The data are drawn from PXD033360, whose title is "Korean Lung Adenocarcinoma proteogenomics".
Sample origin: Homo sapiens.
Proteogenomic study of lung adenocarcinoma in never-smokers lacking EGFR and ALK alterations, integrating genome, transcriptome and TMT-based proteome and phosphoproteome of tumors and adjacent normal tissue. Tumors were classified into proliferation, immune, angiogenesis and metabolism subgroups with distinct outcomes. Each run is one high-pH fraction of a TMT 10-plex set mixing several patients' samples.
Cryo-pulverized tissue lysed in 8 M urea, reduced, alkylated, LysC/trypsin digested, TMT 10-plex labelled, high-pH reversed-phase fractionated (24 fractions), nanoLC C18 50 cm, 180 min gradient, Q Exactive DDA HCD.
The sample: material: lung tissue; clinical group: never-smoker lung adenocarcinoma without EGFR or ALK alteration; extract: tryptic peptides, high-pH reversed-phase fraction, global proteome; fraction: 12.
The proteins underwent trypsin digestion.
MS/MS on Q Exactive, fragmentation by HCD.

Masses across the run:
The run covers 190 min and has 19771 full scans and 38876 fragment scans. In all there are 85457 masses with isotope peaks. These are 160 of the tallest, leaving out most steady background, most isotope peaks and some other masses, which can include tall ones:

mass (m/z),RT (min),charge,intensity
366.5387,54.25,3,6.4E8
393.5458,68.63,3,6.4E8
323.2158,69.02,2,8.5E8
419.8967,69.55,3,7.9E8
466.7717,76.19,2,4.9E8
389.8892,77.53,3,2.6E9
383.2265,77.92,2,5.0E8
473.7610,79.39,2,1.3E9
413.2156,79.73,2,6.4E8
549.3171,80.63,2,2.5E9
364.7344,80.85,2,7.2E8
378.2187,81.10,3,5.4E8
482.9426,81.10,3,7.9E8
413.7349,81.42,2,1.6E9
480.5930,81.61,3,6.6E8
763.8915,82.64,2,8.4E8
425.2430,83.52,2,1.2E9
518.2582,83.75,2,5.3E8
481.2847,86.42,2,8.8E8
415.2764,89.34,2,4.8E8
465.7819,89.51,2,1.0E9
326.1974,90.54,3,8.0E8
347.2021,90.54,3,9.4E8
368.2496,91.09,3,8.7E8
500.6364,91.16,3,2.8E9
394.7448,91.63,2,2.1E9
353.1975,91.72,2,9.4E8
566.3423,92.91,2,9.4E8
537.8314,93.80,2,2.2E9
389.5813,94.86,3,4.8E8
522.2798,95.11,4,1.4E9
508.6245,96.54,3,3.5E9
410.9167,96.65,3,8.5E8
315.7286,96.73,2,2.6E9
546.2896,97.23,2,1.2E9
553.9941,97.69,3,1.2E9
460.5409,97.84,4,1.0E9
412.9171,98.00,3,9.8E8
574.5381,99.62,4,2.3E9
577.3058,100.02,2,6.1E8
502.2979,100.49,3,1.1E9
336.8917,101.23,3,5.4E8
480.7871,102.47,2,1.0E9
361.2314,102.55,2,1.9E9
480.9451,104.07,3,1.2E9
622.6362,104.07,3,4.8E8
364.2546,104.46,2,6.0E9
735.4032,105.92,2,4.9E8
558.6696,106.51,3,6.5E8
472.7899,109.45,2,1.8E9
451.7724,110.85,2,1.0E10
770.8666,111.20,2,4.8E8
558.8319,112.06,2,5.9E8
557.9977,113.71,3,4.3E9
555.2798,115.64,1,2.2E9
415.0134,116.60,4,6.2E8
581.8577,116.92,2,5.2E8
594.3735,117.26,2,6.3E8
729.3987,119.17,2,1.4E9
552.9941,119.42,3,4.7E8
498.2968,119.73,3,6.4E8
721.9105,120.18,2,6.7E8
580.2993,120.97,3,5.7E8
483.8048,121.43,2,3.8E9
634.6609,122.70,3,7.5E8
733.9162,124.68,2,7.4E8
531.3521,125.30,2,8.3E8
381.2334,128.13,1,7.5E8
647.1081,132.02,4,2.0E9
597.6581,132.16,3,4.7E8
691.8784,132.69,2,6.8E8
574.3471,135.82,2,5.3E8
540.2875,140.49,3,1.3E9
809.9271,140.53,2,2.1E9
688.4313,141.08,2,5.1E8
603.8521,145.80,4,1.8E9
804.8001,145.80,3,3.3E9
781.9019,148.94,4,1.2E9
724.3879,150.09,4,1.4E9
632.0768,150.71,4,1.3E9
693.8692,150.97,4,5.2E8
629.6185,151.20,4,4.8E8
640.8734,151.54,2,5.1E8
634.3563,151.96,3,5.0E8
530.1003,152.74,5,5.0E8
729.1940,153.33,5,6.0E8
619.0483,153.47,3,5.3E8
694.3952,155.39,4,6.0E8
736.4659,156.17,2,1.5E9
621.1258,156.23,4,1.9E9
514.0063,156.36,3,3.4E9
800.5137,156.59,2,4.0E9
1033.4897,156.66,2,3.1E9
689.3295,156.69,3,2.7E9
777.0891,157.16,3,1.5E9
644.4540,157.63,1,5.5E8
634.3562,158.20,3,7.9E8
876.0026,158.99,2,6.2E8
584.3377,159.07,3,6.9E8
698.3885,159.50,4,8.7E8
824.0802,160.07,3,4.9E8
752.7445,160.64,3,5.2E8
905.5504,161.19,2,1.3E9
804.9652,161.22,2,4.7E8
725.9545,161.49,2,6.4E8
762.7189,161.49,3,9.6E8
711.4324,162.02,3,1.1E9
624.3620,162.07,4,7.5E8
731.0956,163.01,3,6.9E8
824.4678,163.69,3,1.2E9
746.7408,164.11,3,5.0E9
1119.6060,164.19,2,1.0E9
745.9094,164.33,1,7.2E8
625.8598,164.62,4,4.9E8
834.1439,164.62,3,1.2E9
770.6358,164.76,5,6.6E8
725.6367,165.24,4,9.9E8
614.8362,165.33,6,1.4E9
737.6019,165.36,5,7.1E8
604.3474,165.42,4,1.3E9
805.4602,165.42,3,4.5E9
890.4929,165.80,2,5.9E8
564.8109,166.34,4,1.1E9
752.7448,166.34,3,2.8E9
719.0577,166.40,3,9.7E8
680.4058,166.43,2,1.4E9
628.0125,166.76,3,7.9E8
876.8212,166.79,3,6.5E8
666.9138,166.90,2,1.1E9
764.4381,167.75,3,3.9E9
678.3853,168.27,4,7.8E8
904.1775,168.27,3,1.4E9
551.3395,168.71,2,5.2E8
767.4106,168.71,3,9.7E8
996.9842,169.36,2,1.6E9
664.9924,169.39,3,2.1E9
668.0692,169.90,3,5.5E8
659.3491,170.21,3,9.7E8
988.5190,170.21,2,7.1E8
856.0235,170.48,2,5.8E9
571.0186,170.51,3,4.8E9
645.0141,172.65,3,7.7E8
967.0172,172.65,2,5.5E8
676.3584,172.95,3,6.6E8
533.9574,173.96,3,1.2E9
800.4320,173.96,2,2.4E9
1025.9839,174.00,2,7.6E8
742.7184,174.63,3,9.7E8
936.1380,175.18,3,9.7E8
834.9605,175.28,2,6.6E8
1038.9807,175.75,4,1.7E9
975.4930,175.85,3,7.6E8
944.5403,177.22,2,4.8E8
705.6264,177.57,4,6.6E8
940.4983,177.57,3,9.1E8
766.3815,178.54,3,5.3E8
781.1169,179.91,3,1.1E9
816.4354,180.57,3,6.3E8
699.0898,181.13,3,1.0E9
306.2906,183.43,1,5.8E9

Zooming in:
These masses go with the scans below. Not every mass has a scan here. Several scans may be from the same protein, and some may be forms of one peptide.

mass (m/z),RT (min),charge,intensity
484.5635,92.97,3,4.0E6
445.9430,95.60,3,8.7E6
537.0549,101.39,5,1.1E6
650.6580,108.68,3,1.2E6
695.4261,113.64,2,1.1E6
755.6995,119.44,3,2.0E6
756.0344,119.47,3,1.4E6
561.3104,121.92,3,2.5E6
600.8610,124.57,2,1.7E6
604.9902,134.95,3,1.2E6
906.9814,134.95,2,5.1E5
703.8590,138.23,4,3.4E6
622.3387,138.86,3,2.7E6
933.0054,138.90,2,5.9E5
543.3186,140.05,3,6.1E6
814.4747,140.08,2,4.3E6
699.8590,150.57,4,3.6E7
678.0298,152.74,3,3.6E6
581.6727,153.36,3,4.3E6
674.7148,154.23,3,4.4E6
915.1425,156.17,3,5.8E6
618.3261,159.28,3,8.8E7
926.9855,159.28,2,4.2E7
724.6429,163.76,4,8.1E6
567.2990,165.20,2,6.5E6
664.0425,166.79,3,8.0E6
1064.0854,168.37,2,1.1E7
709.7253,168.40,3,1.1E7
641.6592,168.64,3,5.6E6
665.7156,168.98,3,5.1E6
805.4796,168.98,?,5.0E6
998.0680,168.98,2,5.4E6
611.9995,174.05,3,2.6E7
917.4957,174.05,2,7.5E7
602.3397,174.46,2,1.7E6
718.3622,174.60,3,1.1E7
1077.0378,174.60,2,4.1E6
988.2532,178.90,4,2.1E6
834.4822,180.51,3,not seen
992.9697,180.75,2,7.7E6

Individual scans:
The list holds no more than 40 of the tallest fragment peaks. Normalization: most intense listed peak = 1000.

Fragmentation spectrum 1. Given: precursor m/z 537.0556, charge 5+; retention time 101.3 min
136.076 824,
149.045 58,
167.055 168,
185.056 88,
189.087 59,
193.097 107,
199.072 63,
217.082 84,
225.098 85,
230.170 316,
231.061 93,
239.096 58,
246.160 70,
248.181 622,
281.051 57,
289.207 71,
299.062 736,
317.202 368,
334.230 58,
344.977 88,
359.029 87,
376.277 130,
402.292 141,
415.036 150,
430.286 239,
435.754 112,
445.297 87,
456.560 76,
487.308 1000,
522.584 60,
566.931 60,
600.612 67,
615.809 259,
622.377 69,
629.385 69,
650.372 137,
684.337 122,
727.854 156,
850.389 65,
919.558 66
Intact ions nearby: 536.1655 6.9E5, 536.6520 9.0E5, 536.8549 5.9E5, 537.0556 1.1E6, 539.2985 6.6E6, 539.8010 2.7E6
Explained peaks: none
Proposed peptide: no confident match

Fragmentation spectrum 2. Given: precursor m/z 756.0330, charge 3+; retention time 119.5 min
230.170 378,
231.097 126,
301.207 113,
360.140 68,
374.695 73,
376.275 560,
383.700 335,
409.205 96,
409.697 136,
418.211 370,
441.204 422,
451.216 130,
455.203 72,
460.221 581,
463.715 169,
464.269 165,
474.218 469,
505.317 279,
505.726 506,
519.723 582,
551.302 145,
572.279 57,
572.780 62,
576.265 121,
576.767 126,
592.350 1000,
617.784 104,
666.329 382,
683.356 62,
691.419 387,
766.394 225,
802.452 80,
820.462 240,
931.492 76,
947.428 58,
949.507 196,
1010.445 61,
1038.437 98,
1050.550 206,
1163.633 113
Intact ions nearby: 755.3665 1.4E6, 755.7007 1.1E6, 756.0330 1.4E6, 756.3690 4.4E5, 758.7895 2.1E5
Explained peaks: y1 +K(tmt) 376.275, y2 +E 505.317, y3 +S 592.350, y4 +V 691.419, y5 +E 820.462, y6 +E 949.507, y7 +T 1050.550, y8 +L 1163.633, b1 +(tmt)-A 301.207, b2 +Y 464.269, b3 +S 551.302, b4 +D 666.329, y5-H2O 802.452, y6-H2O 931.492, b7-CH4SO 1038.437, int TE 231.097, int TEE 360.140, cleaved tag 230.170
Proposed peptide: (tmt)-AYSDM(ox)C(cam)ELTEEVSEK(tmt) isolated at M+1
Est. probability: 90%
Source protein: Regulator of microtubule dynamics protein 3 (RMDN3, Q96TC7)

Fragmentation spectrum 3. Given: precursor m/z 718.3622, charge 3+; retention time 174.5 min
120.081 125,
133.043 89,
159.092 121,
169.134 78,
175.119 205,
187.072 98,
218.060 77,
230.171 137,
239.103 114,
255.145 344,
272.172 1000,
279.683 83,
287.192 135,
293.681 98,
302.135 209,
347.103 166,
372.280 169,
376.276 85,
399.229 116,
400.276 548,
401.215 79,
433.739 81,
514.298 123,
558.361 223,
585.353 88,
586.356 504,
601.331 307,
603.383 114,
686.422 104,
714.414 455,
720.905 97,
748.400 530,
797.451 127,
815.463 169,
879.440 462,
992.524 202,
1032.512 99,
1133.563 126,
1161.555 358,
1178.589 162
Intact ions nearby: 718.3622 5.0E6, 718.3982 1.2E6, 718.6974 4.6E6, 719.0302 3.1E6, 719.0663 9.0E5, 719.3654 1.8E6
Explained peaks: y1 +R 175.119, y2 +P 272.172, y3 +E 401.215, y4 +L 514.298, y5 +S 601.331, y6 +F 748.400, y7 +M 879.440, y8 +L 992.524, y10 +GE 1178.589, b1 +(tmt)-G 287.192, b2 +L 400.276, b3 +W 586.356, b4 +Q 714.414, b5 +T 815.463, b7 +C(cam)G 1032.512, b8 +E 1161.555, y2-NH3 255.145, b5-H2O 797.451, a2 372.280, a3 558.361, a4 686.422, a8 1133.563, int GE 187.072, int C(cam)G 218.060, int C(cam)GE 347.103, imm F 120.081, imm C(cam) 133.043, imm W 159.092, cleaved tag 230.171
Proposed peptide: (tmt)-GLWQTC(cam)GELMFSLEPR
Est. probability: 99%
Source protein: Dipeptidyl peptidase 3 (DPP3, Q9NY33)

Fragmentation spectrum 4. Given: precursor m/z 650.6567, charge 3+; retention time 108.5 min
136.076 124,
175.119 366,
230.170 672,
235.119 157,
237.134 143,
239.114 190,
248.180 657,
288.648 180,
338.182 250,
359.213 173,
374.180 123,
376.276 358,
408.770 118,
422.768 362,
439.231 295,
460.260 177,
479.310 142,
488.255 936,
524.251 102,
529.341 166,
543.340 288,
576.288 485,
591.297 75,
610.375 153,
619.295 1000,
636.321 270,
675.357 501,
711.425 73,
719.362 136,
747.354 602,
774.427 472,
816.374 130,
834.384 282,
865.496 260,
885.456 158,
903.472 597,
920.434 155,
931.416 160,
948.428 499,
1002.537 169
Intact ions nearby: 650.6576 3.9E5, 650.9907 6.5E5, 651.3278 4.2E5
Explained peaks: y1 +R 175.119, y2 +Y 338.182, y3 +T 439.231, y4 +H 576.288, y4++ 288.648, y5 +V 675.357, y6 +V 774.427, y7 +E 903.472, y8 +V 1002.537, b1 +(tmt)-E 359.213, b2 +E 488.255, b3 +M 619.295, b4 +Q 747.354, b5 +S 834.384, b6 +N 948.428, y7-H2O 885.456, b5-H2O 816.374, a2 460.260, a3 591.297, a4 719.362, a6 920.434, int VH 237.134, int HT 239.114, imm Y 136.076, cleaved tag 230.170
Proposed peptide: (tmt)-EEMQSNVEVVHTYR
Est. probability: 99%
Source protein: Protein NDRG1 (NDRG1, Q92597)

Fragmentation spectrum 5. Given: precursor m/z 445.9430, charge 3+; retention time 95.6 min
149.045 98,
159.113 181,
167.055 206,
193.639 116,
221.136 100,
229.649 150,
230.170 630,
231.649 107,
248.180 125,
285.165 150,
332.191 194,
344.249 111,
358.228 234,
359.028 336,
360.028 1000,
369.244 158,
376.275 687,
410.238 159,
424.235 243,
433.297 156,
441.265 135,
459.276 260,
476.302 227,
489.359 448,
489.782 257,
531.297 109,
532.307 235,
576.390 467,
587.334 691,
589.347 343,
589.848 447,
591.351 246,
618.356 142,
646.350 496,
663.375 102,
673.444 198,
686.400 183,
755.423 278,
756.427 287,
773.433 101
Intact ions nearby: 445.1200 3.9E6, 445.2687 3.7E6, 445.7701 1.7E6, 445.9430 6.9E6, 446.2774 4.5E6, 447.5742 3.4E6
Explained peaks: y1 +K(tmt) 376.275, y2 +L 489.359, y3 +S 576.390, y4 +P 673.444, b3 +(tmt)-YRN 663.375, b3++ 332.191, b5++ +PS 424.235, b2-NH3 532.307, b3-NH3 646.350, cleaved tag 230.170
Proposed peptide: (tmt)-YRNPSLK(tmt)
Est. probability: 95%
Source protein: CDK-activating kinase assembly factor MAT1 (MNAT1, P51948)

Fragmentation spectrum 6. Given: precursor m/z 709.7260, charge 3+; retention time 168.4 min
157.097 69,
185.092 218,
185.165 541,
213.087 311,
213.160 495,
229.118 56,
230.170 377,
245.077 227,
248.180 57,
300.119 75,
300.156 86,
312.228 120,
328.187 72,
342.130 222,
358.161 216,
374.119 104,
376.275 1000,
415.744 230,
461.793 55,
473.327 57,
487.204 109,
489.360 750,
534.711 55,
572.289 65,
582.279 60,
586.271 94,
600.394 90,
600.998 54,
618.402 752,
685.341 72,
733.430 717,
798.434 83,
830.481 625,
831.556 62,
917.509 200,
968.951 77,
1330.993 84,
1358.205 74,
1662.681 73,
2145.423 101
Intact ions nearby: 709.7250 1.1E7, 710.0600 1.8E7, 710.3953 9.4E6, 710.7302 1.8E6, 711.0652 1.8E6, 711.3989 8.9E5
Explained peaks: y1 +K(tmt) 376.275, y2 +L 489.360, y3 +E 618.402, y4 +D 733.430, y5 +P 830.481, y5++ 415.744, y6 +S 917.509, b2 +LV 213.160, b3 +V 312.228, y3-H2O 600.394, a2 185.165, int SP-CO 157.097, int SP 185.092, int PD 213.087, int LD 229.118, int DE 245.077, int SPD 300.119, int LEG 300.156, int VLD 328.187, int PDE 342.130, int LDE 358.161, int DEE 374.119, int LDEE 487.204, cleaved tag 230.170
Proposed peptide: LVVLDEELEGISPDELK(tmt)
Est. probability: 99%
Source protein: Glia maturation factor beta (GMFB, P60983)

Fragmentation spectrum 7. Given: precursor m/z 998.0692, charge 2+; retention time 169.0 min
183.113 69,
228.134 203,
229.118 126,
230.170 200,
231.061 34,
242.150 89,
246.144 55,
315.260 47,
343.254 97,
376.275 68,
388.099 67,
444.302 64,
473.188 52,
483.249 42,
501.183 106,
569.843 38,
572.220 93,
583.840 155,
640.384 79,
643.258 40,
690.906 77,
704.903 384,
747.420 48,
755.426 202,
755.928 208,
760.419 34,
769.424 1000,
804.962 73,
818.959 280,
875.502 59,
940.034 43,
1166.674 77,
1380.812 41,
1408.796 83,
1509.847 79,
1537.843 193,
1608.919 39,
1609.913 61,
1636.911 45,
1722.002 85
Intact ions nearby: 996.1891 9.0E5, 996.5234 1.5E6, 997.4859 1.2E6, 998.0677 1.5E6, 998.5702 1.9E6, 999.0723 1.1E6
Explained peaks: y2 +QV 246.144, b1 +(tmt)-L 343.254, b2 +T 444.302, b9 1166.674, b9++ 583.840, b10++ +L 640.384, b11 +E 1408.796, b11++ 704.903, b12 +E 1537.843, b12++ 769.424, b13 +V 1636.911, b13++ 818.959, b14++ +L 875.502, y2-H2O 228.134, y2-NH3 229.118, b12-H2O++ 760.419, a1 315.260, a11 1380.812, a12 1509.847, a13 1608.919, int LQ 242.150, cleaved tag 230.170, a13 isotope 1609.913
Proposed peptide: (tmt)-LTPRPTAAELEEVLQV
Est. probability: 99%
Source protein: Extended synaptotagmin-1 (ESYT1, Q9BSJ8)

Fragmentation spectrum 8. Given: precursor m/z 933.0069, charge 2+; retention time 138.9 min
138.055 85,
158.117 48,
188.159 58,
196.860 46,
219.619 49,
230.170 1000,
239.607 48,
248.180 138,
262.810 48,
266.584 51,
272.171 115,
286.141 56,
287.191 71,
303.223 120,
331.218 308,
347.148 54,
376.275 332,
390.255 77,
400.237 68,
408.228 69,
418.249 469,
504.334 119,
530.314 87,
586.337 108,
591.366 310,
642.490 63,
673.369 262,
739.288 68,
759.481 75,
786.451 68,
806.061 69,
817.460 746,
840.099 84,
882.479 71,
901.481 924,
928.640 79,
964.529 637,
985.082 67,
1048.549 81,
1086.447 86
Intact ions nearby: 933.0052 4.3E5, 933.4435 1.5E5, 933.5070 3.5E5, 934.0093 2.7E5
Explained peaks: y1 +K(tmt) 376.275, y2 +Q 504.334, y3 +S 591.366, y5 +PE 817.460, y6 +F 964.529, b1 +(tmt)-T 331.218, b2 +S 418.249, b4 +PA 586.337, b5 +S 673.369, b6 +L 786.451, b7 +D 901.481, b8 +F 1048.549, b2-H2O 400.237, a1 303.223, a2 390.255, cleaved tag 230.170
Proposed peptide: (tmt)-TSPASLDFPESQK(tmt)
Est. probability: 99%
Source protein: Chromosome alignment-maintaining phosphoprotein 1 (CHAMP1, Q96JM3)

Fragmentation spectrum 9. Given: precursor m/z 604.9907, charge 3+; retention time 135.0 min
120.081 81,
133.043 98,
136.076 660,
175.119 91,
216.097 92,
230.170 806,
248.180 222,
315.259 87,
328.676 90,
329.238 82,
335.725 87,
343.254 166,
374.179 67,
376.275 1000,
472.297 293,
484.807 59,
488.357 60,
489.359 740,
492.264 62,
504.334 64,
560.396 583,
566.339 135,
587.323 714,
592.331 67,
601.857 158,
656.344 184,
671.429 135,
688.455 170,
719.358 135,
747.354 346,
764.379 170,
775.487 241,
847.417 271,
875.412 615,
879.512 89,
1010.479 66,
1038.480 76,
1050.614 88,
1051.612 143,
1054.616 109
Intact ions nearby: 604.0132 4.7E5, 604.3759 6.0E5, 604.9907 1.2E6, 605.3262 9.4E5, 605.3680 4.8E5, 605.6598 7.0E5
Explained peaks: y1 +K(tmt) 376.275, y2 +L 489.359, y3 +A 560.396, y4 +Q 688.455, y5 +S 775.487, b1 +(tmt)-L 343.254, b2 +E 472.297, b3 +D 587.323, b4 +C(cam) 747.354, b5 +Q 875.412, b6 +Y 1038.480, y4-NH3 671.429, a1 315.259, a4 719.358, a5 847.417, a6 1010.479, int SQ 216.097, imm C(cam) 133.043, imm Y 136.076, cleaved tag 230.170
Proposed peptide: (tmt)-LEDC(cam)QYSQALK(tmt)
Est. probability: 99%
Source protein: Anterior gradient protein 3 (AGR3, Q8TD06)

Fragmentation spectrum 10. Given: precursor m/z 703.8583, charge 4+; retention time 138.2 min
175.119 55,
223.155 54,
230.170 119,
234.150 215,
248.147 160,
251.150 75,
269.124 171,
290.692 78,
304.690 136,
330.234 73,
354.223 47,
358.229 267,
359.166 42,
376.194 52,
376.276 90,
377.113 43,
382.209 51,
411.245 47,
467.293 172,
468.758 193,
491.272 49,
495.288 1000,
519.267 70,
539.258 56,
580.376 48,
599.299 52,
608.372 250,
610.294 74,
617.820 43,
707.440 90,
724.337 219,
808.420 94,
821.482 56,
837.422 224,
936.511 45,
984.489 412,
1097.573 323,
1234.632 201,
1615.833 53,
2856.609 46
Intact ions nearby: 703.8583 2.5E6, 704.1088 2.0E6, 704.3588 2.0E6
Explained peaks: y1 +R 175.119, y3 +NS 376.194, y4 +Y 539.258, y5 +A 610.294, y6 +N 724.337, y7 +I 837.422, y8 +F 984.489, y9 +L 1097.573, y10 +H 1234.632, y10++ 617.820, y14 1615.833, y14++ 808.420, b1 +(tmt)-Q 358.229, b2 +H 495.288, b2++ 248.147, b3 +I 608.372, b3++ 304.690, b4 +V 707.440, b4++ 354.223, b5 +N 821.482, b5++ 411.245, b6 +D 936.511, b6++ 468.758, b8++ +M(ox)N 599.299, y3-NH3 359.166, a1 330.234, a2 467.293, a3 580.376, int HI-CO 223.155, int HI 251.150, int NPG 269.124, int NDM(ox) 377.113, int PGNL 382.209, int PGNLH 519.267, cleaved tag 230.170
Proposed peptide: (tmt)-QHIVNDM(ox)NPGNLHLFINAYNSR
Est. probability: 99%
Source protein: Protein NDRG1 (NDRG1, Q92597)

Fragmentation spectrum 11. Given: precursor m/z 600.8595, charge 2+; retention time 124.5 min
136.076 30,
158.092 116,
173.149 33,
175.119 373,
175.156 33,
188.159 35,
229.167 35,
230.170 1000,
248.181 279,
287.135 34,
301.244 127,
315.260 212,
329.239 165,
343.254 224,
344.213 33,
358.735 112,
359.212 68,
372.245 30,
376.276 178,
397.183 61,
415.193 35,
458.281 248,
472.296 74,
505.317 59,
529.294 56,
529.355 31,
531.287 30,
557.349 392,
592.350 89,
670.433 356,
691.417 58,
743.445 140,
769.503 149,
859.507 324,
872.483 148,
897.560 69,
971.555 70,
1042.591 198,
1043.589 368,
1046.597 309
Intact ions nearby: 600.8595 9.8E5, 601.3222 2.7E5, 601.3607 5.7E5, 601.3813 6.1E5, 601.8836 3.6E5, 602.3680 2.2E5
Explained peaks: y1 +R 175.119, y4 +VQE 531.287, y6 +VI 743.445, y7 +E 872.483, b1 +(tmt)-V 329.239, b2 +E 458.281, b3 +V 557.349, b4 +I 670.433, b5 +V 769.503, b6 +Q 897.560, y1-NH3 158.092, y2-NH3 287.135, y3-NH3 415.193, a1 301.244, a3 529.355, prec-NH3++ 592.350, cleaved tag 230.170
Proposed peptide: (tmt)-VEVIVQER
Est. probability: 99%
Source protein: Coiled-coil domain-containing protein 174 (CCDC174, Q6PII3)

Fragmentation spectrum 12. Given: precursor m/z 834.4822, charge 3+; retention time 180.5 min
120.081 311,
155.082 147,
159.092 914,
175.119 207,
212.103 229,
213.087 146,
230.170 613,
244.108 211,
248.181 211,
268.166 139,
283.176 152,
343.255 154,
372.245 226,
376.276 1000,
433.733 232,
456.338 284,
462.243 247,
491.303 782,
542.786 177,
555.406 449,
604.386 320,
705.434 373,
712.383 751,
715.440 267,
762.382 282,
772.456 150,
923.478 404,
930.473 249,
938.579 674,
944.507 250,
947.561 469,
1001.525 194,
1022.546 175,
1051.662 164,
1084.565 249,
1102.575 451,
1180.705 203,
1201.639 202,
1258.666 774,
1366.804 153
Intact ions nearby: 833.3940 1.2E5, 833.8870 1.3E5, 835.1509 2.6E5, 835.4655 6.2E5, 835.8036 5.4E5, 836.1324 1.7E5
Explained peaks: y1 +R 175.119, y9 938.579, y10 +L 1051.662, y11 +E 1180.705, y13 +SV 1366.804, b2 +(tmt)-AA 372.245, b5 +PEN 712.383, b8 +PGG 923.478, b9 +V 1022.546, int PGG 212.103, int LPG 268.166, cleaved tag 230.170
Proposed peptide: (tmt)-AAPENPGGVLSVELPGLLAQLAR
Est. probability: 90%
Source protein: a variant or close relative of Extended synaptotagmin-2 (ESYT2, A0FGR8)

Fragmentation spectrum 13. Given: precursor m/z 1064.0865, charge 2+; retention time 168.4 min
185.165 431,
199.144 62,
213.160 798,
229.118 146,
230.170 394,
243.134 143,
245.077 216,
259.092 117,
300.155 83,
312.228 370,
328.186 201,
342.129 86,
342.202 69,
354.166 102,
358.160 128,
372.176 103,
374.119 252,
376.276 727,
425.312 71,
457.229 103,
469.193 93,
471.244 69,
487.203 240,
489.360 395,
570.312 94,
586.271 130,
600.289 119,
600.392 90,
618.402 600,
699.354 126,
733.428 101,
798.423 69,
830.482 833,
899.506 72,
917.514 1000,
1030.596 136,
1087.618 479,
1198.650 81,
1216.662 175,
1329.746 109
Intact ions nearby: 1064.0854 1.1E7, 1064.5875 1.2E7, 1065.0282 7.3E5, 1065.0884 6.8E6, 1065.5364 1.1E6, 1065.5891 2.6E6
Same neutral mass as scan 6, at another charge and at about the same time. Recurring here: that scan's b2, b3, y1, y2, y3, y4, y5 and y6.
Explained peaks: y1 +K(tmt) 376.276, y2 +L 489.360, y3 +E 618.402, y4 +D 733.428, y5 +P 830.482, y6 +S 917.514, y7 +I 1030.596, y8 +G 1087.618, y9 +E 1216.662, y10 +L 1329.746, b2 +LV 213.160, b3 +V 312.228, b4 +L 425.312, b7 +DEE 798.423, y3-H2O 600.392, y6-H2O 899.506, y9-H2O 1198.650, a2 185.165, int VV 199.144, int LD 229.118, int EL 243.134, int DE 245.077, int EE 259.092, int LEG 300.155, int VLD 328.186, int PDE 342.129, int EEL-H2O 354.166, int LDE 358.160, int EEL 372.176, int DEE 374.119, int VLDE 457.229, int LDEE 487.203, cleaved tag 230.170
Proposed peptide: LVVLDEELEGISPDELK(tmt)
Est. probability: 99%
Source protein: Glia maturation factor beta (GMFB, P60983)

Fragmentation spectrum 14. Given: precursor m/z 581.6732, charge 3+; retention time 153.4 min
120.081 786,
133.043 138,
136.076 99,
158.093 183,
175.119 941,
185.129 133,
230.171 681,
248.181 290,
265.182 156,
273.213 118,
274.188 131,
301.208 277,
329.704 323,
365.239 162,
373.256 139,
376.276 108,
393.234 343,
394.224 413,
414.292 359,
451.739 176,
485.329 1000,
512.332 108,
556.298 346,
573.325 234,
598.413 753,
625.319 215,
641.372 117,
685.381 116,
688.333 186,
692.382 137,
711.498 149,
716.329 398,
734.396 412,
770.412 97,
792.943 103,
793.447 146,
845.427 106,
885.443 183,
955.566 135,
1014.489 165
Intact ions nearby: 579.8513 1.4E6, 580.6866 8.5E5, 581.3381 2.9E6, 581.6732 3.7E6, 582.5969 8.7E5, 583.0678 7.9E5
Explained peaks: y1 +R 175.119, y2 +V 274.188, y3 +V 373.256, y4++ +R 265.182, y5++ +E 329.704, y6++ +E 394.224, y7++ +D 451.739, b1 +(tmt)-A 301.208, b2 +L 414.292, b3 +A 485.329, b4 +L 598.413, b5 +L 711.498, b7 +ED 955.566, b10++ +EER 685.381, y1-NH3 158.093, y4-NH3 512.332, y5-NH3 641.372, y6-NH3 770.412, y7-NH3 885.443, y8-NH3 1014.489, a1 273.213, int LA 185.129, cleaved tag 230.171
Proposed peptide: (tmt)-ALALLEDEERVVR isolated at M+1
Est. probability: 99%
Source protein: Extended synaptotagmin-2 (ESYT2, A0FGR8)

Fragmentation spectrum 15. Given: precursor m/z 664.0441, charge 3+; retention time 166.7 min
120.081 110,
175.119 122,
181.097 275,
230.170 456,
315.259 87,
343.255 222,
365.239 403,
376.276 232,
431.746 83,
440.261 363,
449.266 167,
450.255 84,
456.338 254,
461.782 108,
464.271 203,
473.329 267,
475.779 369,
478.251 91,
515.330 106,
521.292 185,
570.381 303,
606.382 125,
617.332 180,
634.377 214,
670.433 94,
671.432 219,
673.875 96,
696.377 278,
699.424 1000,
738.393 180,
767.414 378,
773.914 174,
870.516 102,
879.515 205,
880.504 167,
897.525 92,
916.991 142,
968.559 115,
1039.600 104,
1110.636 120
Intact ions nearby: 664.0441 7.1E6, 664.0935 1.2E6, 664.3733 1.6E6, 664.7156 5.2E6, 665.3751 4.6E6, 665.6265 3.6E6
Explained peaks: y1 +R 175.119, y5 515.330, b6++ 617.332, b7++ +L 673.875, b8++ +E 738.393, b9++ +A 773.914, cleaved tag 230.170
Proposed peptide: (tmt)-DK(tmt)LEC(cam)ELEALVGR
Est. probability: 90%
Source protein: Centrosomal protein of 57 kDa (CEP57, Q86XR8)

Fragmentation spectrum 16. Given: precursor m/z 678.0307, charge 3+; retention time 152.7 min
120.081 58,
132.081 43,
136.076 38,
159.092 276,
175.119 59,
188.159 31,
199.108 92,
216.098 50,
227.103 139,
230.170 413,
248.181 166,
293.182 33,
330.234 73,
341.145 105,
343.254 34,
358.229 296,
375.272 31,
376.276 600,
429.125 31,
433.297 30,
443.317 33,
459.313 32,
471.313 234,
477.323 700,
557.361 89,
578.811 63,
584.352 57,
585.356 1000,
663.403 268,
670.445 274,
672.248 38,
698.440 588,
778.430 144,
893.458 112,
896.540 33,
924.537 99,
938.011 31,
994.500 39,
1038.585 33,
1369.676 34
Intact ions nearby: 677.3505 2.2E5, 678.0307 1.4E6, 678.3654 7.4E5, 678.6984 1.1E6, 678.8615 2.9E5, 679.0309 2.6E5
Explained peaks: y1 +K(tmt) 376.276, y2 +T 477.323, y3 +W 663.403, y4 +D 778.430, y5 +D 893.458, y6 +T 994.500, b1 +(tmt)-Q 358.229, b2 +L 471.313, b3 +N 585.356, b4 +L 698.440, b6 +PE 924.537, b7 +N 1038.585, b10 +TDD 1369.676, y2-H2O 459.313, a1 330.234, a2 443.317, a3 557.361, a4 670.445, a6 896.540, int PE-CO 199.108, int NT 216.098, int PE 227.103, int PEN 341.145, int PENTDD 672.248, imm W 159.092, cleaved tag 230.170
Proposed peptide: (tmt)-QLNLPENTDDWTK(tmt)
Est. probability: 99%
Source protein: Sterile alpha motif domain-containing protein 9 (SAMD9, Q5K651)

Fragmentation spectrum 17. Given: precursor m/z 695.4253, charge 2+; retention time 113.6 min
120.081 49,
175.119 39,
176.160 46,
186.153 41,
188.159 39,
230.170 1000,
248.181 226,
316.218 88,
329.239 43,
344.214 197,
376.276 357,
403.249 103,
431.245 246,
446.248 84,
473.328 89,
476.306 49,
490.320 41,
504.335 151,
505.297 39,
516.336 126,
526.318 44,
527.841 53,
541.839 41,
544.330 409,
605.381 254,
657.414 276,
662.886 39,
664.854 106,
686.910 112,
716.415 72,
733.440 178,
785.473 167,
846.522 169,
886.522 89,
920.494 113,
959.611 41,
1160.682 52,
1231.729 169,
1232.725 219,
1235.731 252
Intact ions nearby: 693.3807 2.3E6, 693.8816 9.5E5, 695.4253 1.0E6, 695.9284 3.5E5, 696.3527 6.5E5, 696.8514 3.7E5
Explained peaks: y1 +K(tmt) 376.276, y2 +Q 504.335, y3 +T 605.381, y4 +Q 733.440, y5 +I 846.522, y6 +L 959.611, b1 +(tmt)-N 344.214, b2 +S 431.245, b3 +L 544.330, b4 +I 657.414, b5 +Q 785.473, b6 +T 886.522, y4-NH3 716.415, b3-H2O 526.318, a1 316.218, a2 403.249, a3 516.336, prec-NH3++ 686.910, cleaved tag 230.170
Proposed peptide: (tmt)-NSLIQTQK(tmt)
Est. probability: 99%
Source protein: Extended synaptotagmin-1 (ESYT1, Q9BSJ8)

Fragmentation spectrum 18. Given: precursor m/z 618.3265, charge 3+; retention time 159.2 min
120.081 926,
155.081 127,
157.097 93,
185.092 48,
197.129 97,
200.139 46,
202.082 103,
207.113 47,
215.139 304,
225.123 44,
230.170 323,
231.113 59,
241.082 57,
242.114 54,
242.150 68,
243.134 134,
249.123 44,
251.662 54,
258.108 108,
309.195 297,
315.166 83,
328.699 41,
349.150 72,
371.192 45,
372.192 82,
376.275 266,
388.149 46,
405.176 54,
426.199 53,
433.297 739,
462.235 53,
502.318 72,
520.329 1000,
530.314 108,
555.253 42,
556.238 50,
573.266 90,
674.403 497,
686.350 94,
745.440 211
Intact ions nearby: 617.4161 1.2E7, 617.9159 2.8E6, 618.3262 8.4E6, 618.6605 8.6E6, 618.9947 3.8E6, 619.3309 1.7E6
Explained peaks: y1 +K(tmt) 376.275, y2 +G 433.297, y3 +S 520.329, y4++ +P 309.195, y5 +G 674.403, y6 +A 745.440, b2 +EL 243.134, y3-H2O 502.318, y3-H2O++ 251.662, y5-H2O++ 328.699, b2-H2O 225.123, b3-H2O 372.192, b5-H2O 573.266, b6-H2O 686.350, a2 215.139, int GP 155.081, int PS-CO 157.097, int PS 185.092, int SN 202.082, int GPS 242.114, int LQ 242.150, int QE 258.108, int SNL 315.166, int FSN 349.150, int LQE 371.192, int QEF 405.176, int LFSN 462.235, imm F 120.081, cleaved tag 230.170
Proposed peptide: ELFSNLQEFAGPSGK(tmt)
Est. probability: 99%
Source protein: Thiol S-methyltransferase TMT1A (TMT1A, Q9H8H3)

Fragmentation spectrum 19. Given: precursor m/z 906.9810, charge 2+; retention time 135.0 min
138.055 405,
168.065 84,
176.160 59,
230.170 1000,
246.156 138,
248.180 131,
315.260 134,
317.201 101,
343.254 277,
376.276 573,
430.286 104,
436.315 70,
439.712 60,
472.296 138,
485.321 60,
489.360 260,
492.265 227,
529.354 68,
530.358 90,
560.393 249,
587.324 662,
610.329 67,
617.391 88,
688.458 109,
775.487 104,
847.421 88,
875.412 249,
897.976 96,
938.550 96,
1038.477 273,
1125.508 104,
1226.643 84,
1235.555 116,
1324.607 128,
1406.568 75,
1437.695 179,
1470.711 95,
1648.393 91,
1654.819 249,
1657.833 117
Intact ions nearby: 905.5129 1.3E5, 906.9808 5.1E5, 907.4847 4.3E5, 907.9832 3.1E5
The same neutral mass as scan 9, in a different charge state and at about the same time. Recurring here: that scan's b3, b5, b6, y1, y2, y3, y4 and y5.
Explained peaks: y1 +K(tmt) 376.276, y2 +L 489.360, y3 +A 560.393, y4 +Q 688.458, y5 +S 775.487, y6 +Y 938.550, y8 +C(cam)Q 1226.643, y10 +ED 1470.711, b1 +(tmt)-L 343.254, b2 +E 472.296, b3 +D 587.324, b5 +C(cam)Q 875.412, b6 +Y 1038.477, b7 +S 1125.508, b9 +QA 1324.607, b10 +L 1437.695, b8-H2O 1235.555, a1 315.260, a5 847.421, prec-H2O++ 897.976, cleaved tag 230.170
Proposed peptide: (tmt)-LEDC(cam)QYSQALK(tmt)
Est. probability: 99%
Source protein: Anterior gradient protein 3 (AGR3, Q8TD06)

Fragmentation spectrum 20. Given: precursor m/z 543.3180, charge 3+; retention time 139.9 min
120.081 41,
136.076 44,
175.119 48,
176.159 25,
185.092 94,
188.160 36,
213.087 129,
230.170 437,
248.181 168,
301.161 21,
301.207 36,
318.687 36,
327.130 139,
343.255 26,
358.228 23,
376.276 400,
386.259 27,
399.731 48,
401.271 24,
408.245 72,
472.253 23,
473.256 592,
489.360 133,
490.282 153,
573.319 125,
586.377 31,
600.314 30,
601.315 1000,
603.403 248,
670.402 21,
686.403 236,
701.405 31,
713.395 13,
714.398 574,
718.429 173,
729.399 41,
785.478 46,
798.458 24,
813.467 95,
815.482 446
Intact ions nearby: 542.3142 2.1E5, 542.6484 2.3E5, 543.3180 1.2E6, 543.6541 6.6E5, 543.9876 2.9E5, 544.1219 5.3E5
Explained peaks: y1 +K(tmt) 376.276, y2 +L 489.360, y3 +N 603.403, y4 +D 718.429, y5 +P 815.482, y5++ 408.245, b1 +(tmt)-A 301.207, b2 +G 358.228, b3 +D 473.256, b4 +Q 601.315, b5 +L 714.398, b6 +V 813.467, y3-NH3 586.377, y4-NH3 701.405, y5-NH3 798.458, y5-NH3++ 399.731, a4 573.319, a5 686.403, int PD-CO 185.092, int PD 213.087, int PDN 327.130, cleaved tag 230.170
Proposed peptide: (tmt)-AGDQLVPDNLK(tmt)
Est. probability: 99%
Source protein: Rab3 GTPase-activating protein catalytic subunit (RAB3GAP1, Q15042)

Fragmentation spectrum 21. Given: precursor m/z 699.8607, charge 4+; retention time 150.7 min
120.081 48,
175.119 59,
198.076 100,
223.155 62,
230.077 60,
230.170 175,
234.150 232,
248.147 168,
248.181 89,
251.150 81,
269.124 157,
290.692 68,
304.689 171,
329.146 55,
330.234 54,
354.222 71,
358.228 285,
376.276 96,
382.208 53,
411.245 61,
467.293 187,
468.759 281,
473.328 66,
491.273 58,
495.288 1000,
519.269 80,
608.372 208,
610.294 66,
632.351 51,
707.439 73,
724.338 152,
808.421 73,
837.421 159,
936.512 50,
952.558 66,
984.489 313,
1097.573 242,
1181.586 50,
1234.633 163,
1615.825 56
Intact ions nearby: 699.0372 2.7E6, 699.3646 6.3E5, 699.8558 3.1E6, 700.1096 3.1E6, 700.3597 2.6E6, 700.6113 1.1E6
Compared with scan 10, this peptide measures about 15.99 Da lighter. Shared peaks include scan 10's y5, y6, y7, y8, y9, y10, y14 and y14++.
Explained peaks: y1 +R 175.119, y5 610.294, y6 +N 724.338, y7 +I 837.421, y8 +F 984.489, y9 +L 1097.573, y10 +H 1234.633, y14 1615.825, y14++ 808.421, b1 +(tmt)-Q 358.228, b2 +H 495.288, b2++ 248.147, b3 +I 608.372, b3++ 304.689, b4 +V 707.439, b4++ 354.222, b5++ +N 411.245, b6 +D 936.512, b6++ 468.759, b8 +MN 1181.586, a1 330.234, a2 467.293, int HI-CO 223.155, int ND 230.077, int HI 251.150, int NPG 269.124, int VND 329.146, int PGNL 382.208, int PGNLH 519.269, int PGNLHL 632.351, imm F 120.081, cleaved tag 230.170
Proposed peptide: (tmt)-QHIVNDMNPGNLHLFINAYNSR
Est. probability: 99%
Source protein: Protein NDRG1 (NDRG1, Q92597)

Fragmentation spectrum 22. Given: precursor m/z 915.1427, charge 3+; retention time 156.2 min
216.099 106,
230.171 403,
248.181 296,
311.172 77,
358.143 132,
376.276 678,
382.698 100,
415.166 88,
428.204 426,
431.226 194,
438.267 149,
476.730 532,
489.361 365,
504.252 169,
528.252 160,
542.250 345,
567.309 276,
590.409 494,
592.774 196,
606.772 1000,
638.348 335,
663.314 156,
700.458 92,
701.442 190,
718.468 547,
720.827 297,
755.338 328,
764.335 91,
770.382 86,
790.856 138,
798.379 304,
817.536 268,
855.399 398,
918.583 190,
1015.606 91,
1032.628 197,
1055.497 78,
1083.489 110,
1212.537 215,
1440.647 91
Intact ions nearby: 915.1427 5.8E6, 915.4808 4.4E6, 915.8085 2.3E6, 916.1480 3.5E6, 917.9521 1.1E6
Explained peaks: y1 +K(tmt) 376.276, y2 +L 489.361, y3 +T 590.409, y4 +Q 718.468, y5 +V 817.536, y6 +T 918.583, y7 +N 1032.628, b2 +(tmt)-AH 438.267, b3 +E 567.309, b4 +A 638.348, b5 +C(cam) 798.379, b6 +G 855.399, b6++ 428.204, b7++ +P 476.730, b8 +M 1083.489, b8++ 542.250, b9 +E 1212.537, b9++ 606.772, b10++ +I 663.314, b11 +D 1440.647, b11++ 720.827, y4-H2O 700.458, y4-NH3 701.442, y7-NH3 1015.606, b12-H2O++ 755.338, b13-H2O++ 790.856, a5 770.382, a8 1055.497, int NT 216.099, int PME 358.143, int GPME 415.166, cleaved tag 230.171
Proposed peptide: (tmt)-AHEAC(cam)GPMEIDSALNTVQTLK(tmt)
Est. probability: 99%
Source protein: Talin-2 (TLN2, Q9Y4G6)

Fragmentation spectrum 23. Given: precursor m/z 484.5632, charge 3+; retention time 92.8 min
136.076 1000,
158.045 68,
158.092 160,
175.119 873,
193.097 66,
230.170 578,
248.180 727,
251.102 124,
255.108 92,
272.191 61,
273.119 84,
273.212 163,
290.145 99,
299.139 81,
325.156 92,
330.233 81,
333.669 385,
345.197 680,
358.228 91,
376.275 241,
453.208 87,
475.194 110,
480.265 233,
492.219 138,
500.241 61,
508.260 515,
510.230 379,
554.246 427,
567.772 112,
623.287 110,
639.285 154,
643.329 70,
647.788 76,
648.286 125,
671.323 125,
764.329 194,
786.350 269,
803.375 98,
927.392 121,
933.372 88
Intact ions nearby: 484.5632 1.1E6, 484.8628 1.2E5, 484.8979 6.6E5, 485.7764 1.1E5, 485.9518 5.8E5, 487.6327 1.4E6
Explained peaks: y1 +R 175.119, y2 +D 290.145, y3 +Y 453.208, y4 +G 510.230, y5++ +R 333.669, y8++ +YYD 554.246, b1 +(tmt)-D 345.197, b2 +Y 508.260, b3 +Y 671.323, b4 +D 786.350, b6++ +RG 500.241, b8++ +YD 639.285, y1-NH3 158.092, y2-NH3 273.119, y4-H2O 492.219, y5-NH3++ 325.156, y6-NH3 764.329, y7-NH3 927.392, a2 480.265, a3 643.329, imm Y 136.076, cleaved tag 230.170
Proposed peptide: (tmt)-DYYDRGYDR
Est. probability: 99%
Source protein: Transformer-2 protein homolog beta (TRA2B, P62995)

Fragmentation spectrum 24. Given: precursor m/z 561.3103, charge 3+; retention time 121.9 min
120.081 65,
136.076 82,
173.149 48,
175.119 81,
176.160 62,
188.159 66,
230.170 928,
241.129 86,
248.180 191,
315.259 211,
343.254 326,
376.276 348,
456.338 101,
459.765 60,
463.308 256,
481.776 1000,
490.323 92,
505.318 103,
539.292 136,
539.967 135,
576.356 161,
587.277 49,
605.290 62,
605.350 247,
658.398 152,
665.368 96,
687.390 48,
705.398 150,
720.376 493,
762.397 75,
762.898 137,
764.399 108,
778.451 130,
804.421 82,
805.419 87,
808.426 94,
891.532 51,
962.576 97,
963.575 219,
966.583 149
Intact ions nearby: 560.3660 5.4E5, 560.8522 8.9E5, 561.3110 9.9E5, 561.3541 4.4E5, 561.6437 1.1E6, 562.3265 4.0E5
Explained peaks: y1 +K(tmt) 376.276, y2 +E 505.318, y3 +A 576.356, y4 +E 705.398, y6++ +TR 481.776, y7++ +D 539.292, b1 +(tmt)-L 343.254, b2 +F 490.323, b3 +D 605.350, b4 +D 720.376, y4-H2O 687.390, a1 315.259, imm F 120.081, cleaved tag 230.170
Proposed peptide: (tmt)-LFDDTREAEK(tmt)
Est. probability: 99%
Source protein: Rab3 GTPase-activating protein catalytic subunit (RAB3GAP1, Q15042)

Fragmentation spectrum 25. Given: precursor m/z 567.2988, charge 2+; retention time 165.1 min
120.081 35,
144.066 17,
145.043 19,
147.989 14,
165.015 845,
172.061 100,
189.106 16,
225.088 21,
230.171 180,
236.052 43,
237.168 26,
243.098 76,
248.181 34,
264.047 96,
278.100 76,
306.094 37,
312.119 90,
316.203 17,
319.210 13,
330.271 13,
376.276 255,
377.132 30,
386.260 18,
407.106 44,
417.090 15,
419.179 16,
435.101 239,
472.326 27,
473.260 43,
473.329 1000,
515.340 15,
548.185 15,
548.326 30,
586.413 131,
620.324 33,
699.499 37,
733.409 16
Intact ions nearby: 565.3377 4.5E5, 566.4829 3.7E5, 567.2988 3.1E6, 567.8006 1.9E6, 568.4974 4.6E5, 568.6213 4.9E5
Explained peaks: none
Proposed peptide: no peptide assigned

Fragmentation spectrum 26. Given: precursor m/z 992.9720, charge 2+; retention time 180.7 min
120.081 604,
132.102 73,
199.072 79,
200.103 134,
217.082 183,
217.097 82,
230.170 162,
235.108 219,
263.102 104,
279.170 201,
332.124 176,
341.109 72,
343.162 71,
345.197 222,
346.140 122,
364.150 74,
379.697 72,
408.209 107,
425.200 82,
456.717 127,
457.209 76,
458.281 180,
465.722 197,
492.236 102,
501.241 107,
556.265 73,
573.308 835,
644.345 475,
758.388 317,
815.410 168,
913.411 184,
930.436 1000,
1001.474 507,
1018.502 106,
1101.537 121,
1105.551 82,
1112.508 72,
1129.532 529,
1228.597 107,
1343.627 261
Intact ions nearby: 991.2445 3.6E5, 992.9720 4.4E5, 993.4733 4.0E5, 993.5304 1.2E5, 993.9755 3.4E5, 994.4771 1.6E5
Explained peaks: y1 +I 132.102, y2 +F 279.170, y3 +E 408.209, b1 +(tmt)-D 345.197, b2 +L 458.281, b3 +D 573.308, b4 +A 644.345, b5 +N 758.388, b6 +G 815.410, b7 +D 930.436, b8 +A 1001.474, b9 +Q 1129.532, b10 +V 1228.597, b11 +D 1343.627, b7-NH3 913.411, b9-NH3 1112.508, a9 1101.537, int SE-H2O 199.072, int AQ 200.103, int SE 217.082, int FS-H2O 217.097, int FS 235.108, int DF 263.102, int QVD 343.162, int FSE-H2O 346.140, int FSE 364.150, imm F 120.081, cleaved tag 230.170
Proposed peptide: (tmt)-DLDANGDAQVDFSEFI
Est. probability: 99%
Source protein: Protein S100-P (S100P, P25815)

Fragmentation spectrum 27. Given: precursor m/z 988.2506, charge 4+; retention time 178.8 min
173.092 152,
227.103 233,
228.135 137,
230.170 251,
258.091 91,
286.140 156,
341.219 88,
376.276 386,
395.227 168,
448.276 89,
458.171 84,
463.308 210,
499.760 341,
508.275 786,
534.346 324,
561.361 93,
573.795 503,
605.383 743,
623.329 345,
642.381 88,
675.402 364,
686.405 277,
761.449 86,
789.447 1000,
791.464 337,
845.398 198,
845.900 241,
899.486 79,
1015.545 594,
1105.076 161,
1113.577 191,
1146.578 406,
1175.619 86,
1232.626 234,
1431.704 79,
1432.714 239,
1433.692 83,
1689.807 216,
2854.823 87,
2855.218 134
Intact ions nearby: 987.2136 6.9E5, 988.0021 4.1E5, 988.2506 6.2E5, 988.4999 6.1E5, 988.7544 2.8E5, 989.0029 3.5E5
Explained peaks: y1 +K(tmt) 376.276, y2 +S 463.308, y3 +A 534.346, y4 +A 605.383, y5 +W 791.464, b2 +(tmt)-FA 448.276, b3 +L 561.361, b4 +N 675.402, b5 +N 789.447, b7 +PE 1015.545, b8 +M 1146.578, b11 +VEG 1431.704, y9-CH4SO 1232.626, y11-CH4SO 1432.714, a5 761.449, int PE 227.103, int LN 228.135, int PC(cam) 258.091, int VEG 286.140, int LIN 341.219, int PC(cam)AE 458.171, cleaved tag 230.170
Proposed peptide: (tmt)-FALNNPEMVEGLVLINVNPC(cam)AEGWM(ox)DWAASK(tmt)
Est. probability: 90%
Source protein: Protein NDRG1 (NDRG1, Q92597)

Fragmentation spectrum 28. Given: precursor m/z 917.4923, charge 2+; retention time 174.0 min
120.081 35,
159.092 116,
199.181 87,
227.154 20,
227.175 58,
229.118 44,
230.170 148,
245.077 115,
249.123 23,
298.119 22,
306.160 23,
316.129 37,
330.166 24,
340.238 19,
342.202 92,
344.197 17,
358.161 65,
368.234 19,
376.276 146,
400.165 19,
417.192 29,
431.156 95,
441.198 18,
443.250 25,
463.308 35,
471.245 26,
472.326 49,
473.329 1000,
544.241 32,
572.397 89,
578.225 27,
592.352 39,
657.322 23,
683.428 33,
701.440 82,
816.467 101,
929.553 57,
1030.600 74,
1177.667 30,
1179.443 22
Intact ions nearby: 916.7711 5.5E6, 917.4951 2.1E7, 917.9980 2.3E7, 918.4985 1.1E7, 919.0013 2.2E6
Explained peaks: y1 +K(tmt) 376.276, y2 +P 473.329, y3 +V 572.397, y4 +E 701.440, y5 +D 816.467, y6 +L 929.553, y7 +T 1030.600, y8 +F 1177.667, b2 +LL 227.175, b3 +D 342.202, b4 +E 471.245, b5 +W 657.322, y4-H2O 683.428, a2 199.181, a4 443.250, int LD 229.118, int DE 245.077, int FT 249.123, int EW-H2O 298.119, int EW 316.129, int TLD 330.166, int LDE 358.161, int DEW 431.156, int DEVP 441.198, int LDEW 544.241, int DEWF 578.225, imm F 120.081, imm W 159.092, cleaved tag 230.170
Proposed peptide: LLDEWFTLDEVPK(tmt)
Est. probability: 99%
Source protein: Extended synaptotagmin-2 (ESYT2, A0FGR8)

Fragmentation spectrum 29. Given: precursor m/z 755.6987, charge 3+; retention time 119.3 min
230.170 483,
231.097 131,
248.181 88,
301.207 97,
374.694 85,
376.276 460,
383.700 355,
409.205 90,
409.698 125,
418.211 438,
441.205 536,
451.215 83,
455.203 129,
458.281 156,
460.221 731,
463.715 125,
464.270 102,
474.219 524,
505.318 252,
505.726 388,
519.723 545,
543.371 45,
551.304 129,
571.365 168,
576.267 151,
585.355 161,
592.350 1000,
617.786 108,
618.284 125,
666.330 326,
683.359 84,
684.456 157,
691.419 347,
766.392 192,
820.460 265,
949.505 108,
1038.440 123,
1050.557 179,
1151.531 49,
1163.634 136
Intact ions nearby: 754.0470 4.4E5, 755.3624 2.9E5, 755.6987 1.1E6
Explained peaks: y1 +K(tmt) 376.276, y2 +E 505.318, y3 +S 592.350, y4 +V 691.419, y5 +E 820.460, y6 +E 949.505, y7 +T 1050.557, y8 +L 1163.634, b1 +(tmt)-A 301.207, b2 +Y 464.270, b3 +S 551.304, b4 +D 666.330, b7-CH4SO 1038.440, b8-CH4SO 1151.531, cleaved tag 230.170
Proposed peptide: (tmt)-AYSDM(ox)C(cam)ELTEEVSEK(tmt)
Est. probability: 90%
Source protein: Regulator of microtubule dynamics protein 3 (RMDN3, Q96TC7)

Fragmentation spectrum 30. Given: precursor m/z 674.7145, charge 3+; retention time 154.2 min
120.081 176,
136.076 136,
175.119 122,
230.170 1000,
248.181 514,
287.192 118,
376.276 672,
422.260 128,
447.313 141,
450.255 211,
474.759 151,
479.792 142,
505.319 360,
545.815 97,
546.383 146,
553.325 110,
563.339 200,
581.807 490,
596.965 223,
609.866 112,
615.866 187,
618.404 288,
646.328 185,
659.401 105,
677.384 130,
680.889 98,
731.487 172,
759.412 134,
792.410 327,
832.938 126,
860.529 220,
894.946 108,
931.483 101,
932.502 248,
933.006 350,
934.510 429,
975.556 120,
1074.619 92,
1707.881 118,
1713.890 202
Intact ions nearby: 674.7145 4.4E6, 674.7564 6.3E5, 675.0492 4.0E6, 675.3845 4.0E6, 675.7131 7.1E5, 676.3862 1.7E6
Explained peaks: y1 +K(tmt) 376.276, y2 +E 505.319, y3 +L 618.404, y4 +L 731.487, y5 +E 860.529, y6 +D 975.556, y7 +V 1074.619, y8++ +R 615.866, b1 +(tmt)-G 287.192, b2 +Y 450.255, b3 +L 563.339, b4 +N 677.384, b5 +D 792.410, b6++ +R 474.759, b8++ +VD 581.807, b9++ +E 646.328, b11++ +LL 759.412, b6-NH3 931.483, a2 422.260, imm Y 136.076, cleaved tag 230.170
Proposed peptide: (tmt)-GYLNDRVDELLEK(tmt)
Est. probability: 99%
Source protein: Cytosolic 5'-nucleotidase 3A (NT5C3A, Q9H0P0)

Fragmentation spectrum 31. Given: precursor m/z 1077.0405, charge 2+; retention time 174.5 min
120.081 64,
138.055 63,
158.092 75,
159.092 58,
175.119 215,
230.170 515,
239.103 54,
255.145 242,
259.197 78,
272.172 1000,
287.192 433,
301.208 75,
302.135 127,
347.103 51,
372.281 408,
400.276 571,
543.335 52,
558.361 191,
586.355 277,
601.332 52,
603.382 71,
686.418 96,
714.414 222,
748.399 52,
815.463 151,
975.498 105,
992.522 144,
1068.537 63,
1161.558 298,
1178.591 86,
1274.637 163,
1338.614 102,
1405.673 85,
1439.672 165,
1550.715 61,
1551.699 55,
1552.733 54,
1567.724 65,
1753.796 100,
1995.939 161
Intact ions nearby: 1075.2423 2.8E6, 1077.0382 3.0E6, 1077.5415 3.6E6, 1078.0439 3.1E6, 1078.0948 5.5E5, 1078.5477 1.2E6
Same neutral mass as scan 3, at another charge and at about the same time. The peaks in common include that scan's b5, b8, y1, y2, y5, y6, y8 and y10.
Explained peaks: y1 +R 175.119, y2 +P 272.172, y5 +SLE 601.332, y6 +F 748.399, y8 +LM 992.522, y10 +GE 1178.591, y11 +C(cam) 1338.614, y12 +T 1439.672, y13 +Q 1567.724, y14 +W 1753.796, b1 +(tmt)-G 287.192, b2 +L 400.276, b3 +W 586.355, b4 +Q 714.414, b5 +T 815.463, b6 +C(cam) 975.498, b8 +GE 1161.558, b9 +L 1274.637, b10 +M 1405.673, y1-NH3 158.092, y2-NH3 255.145, a1 259.197, a2 372.281, a3 558.361, a4 686.418, prec-NH3++ 1068.537, int C(cam)GE 347.103, imm F 120.081, imm W 159.092, cleaved tag 230.170
Proposed peptide: (tmt)-GLWQTC(cam)GELMFSLEPR
Est. probability: 99%
Source protein: Dipeptidyl peptidase 3 (DPP3, Q9NY33)

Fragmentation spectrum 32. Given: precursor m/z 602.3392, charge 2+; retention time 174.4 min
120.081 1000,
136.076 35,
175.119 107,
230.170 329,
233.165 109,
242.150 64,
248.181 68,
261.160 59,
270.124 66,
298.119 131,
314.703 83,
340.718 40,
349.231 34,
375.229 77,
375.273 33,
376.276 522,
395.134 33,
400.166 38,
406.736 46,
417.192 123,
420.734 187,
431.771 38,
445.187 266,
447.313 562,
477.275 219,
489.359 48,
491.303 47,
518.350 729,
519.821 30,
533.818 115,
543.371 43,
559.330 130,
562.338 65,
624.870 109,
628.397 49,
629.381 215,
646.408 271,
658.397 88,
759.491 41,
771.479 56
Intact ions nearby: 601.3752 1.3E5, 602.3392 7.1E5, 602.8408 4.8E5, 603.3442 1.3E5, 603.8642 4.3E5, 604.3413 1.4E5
Explained peaks: none
Proposed peptide: no peptide assigned

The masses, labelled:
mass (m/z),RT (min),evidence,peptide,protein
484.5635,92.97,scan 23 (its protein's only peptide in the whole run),(tmt)-DYYDRGYDR,TRA2B (rests on one peptide)
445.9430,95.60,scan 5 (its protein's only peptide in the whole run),(tmt)-YRNPSLK(tmt),MNAT1 (rests on one peptide)
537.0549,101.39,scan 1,no label,-
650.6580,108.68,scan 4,(tmt)-EEMQSNVEVVHTYR,NDRG1
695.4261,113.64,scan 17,(tmt)-NSLIQTQK(tmt),ESYT1
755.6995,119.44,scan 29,(tmt)-AYSDM(ox)C(cam)ELTEEVSEK(tmt),RMDN3
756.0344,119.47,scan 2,(tmt)-AYSDM(ox)C(cam)ELTEEVSEK(tmt) isolated at M+1,RMDN3
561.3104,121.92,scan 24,(tmt)-LFDDTREAEK(tmt),RAB3GAP1
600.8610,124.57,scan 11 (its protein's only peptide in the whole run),(tmt)-VEVIVQER,CCDC174 (rests on one peptide)
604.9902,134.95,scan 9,(tmt)-LEDC(cam)QYSQALK(tmt),AGR3
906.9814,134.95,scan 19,(tmt)-LEDC(cam)QYSQALK(tmt),AGR3
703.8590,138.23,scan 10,(tmt)-QHIVNDM(ox)NPGNLHLFINAYNSR,NDRG1
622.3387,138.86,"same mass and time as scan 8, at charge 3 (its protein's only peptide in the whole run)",(tmt)-TSPASLDFPESQK(tmt),CHAMP1 (rests on one peptide)
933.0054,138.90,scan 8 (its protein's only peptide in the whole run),(tmt)-TSPASLDFPESQK(tmt),CHAMP1 (rests on one peptide)
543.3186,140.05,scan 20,(tmt)-AGDQLVPDNLK(tmt),RAB3GAP1
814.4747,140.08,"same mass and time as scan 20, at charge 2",(tmt)-AGDQLVPDNLK(tmt),RAB3GAP1
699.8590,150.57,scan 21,(tmt)-QHIVNDMNPGNLHLFINAYNSR,NDRG1
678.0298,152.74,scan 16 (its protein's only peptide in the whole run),(tmt)-QLNLPENTDDWTK(tmt),SAMD9 (rests on one peptide)
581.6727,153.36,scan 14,(tmt)-ALALLEDEERVVR isolated at M+1,ESYT2
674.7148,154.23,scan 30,(tmt)-GYLNDRVDELLEK(tmt),NT5C3A
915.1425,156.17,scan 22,(tmt)-AHEAC(cam)GPMEIDSALNTVQTLK(tmt),TLN2
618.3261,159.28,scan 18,ELFSNLQEFAGPSGK(tmt),TMT1A
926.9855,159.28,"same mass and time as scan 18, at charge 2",ELFSNLQEFAGPSGK(tmt),TMT1A
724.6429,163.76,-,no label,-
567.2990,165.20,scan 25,no label,-
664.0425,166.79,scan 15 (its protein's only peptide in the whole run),(tmt)-DK(tmt)LEC(cam)ELEALVGR,CEP57 (rests on one peptide)
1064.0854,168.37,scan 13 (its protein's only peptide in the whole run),LVVLDEELEGISPDELK(tmt),GMFB (rests on one peptide)
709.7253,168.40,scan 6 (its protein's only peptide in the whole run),LVVLDEELEGISPDELK(tmt),GMFB (rests on one peptide)
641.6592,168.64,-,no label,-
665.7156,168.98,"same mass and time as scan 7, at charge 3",(tmt)-LTPRPTAAELEEVLQV,ESYT1
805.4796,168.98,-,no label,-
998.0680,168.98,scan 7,(tmt)-LTPRPTAAELEEVLQV,ESYT1
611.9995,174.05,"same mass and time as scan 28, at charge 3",LLDEWFTLDEVPK(tmt),ESYT2
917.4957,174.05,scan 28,LLDEWFTLDEVPK(tmt),ESYT2
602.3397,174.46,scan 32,no label,-
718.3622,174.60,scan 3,(tmt)-GLWQTC(cam)GELMFSLEPR,DPP3
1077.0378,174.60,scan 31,(tmt)-GLWQTC(cam)GELMFSLEPR,DPP3
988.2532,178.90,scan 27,(tmt)-FALNNPEMVEGLVLINVNPC(cam)AEGWM(ox)DWAASK(tmt),NDRG1
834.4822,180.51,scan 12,(tmt)-AAPENPGGVLSVELPGLLAQLAR,a variant or close relative of ESYT2
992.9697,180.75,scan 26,(tmt)-DLDANGDAQVDFSEFI,S100P

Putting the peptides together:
- Scans 4, 10, 21 and 27: 3 peptides of Protein NDRG1 (NDRG1, Q92597). These scans cover residues 149-179 and 199-234 of its 394 residues.
- Scans 7 and 17: 2 peptides of Extended synaptotagmin-1 (ESYT1, Q9BSJ8). These scans cover residues 768-791 of its 1104 residues.
- Scans 12, 14 and 28: 3 peptides of Extended synaptotagmin-2 (ESYT2, A0FGR8) or of its close relatives.
- Scans 20 and 24: 2 peptides of Rab3 GTPase-activating protein catalytic subunit (RAB3GAP1, Q15042). These scans cover residues 552-562 and 754-763 of its 981 residues.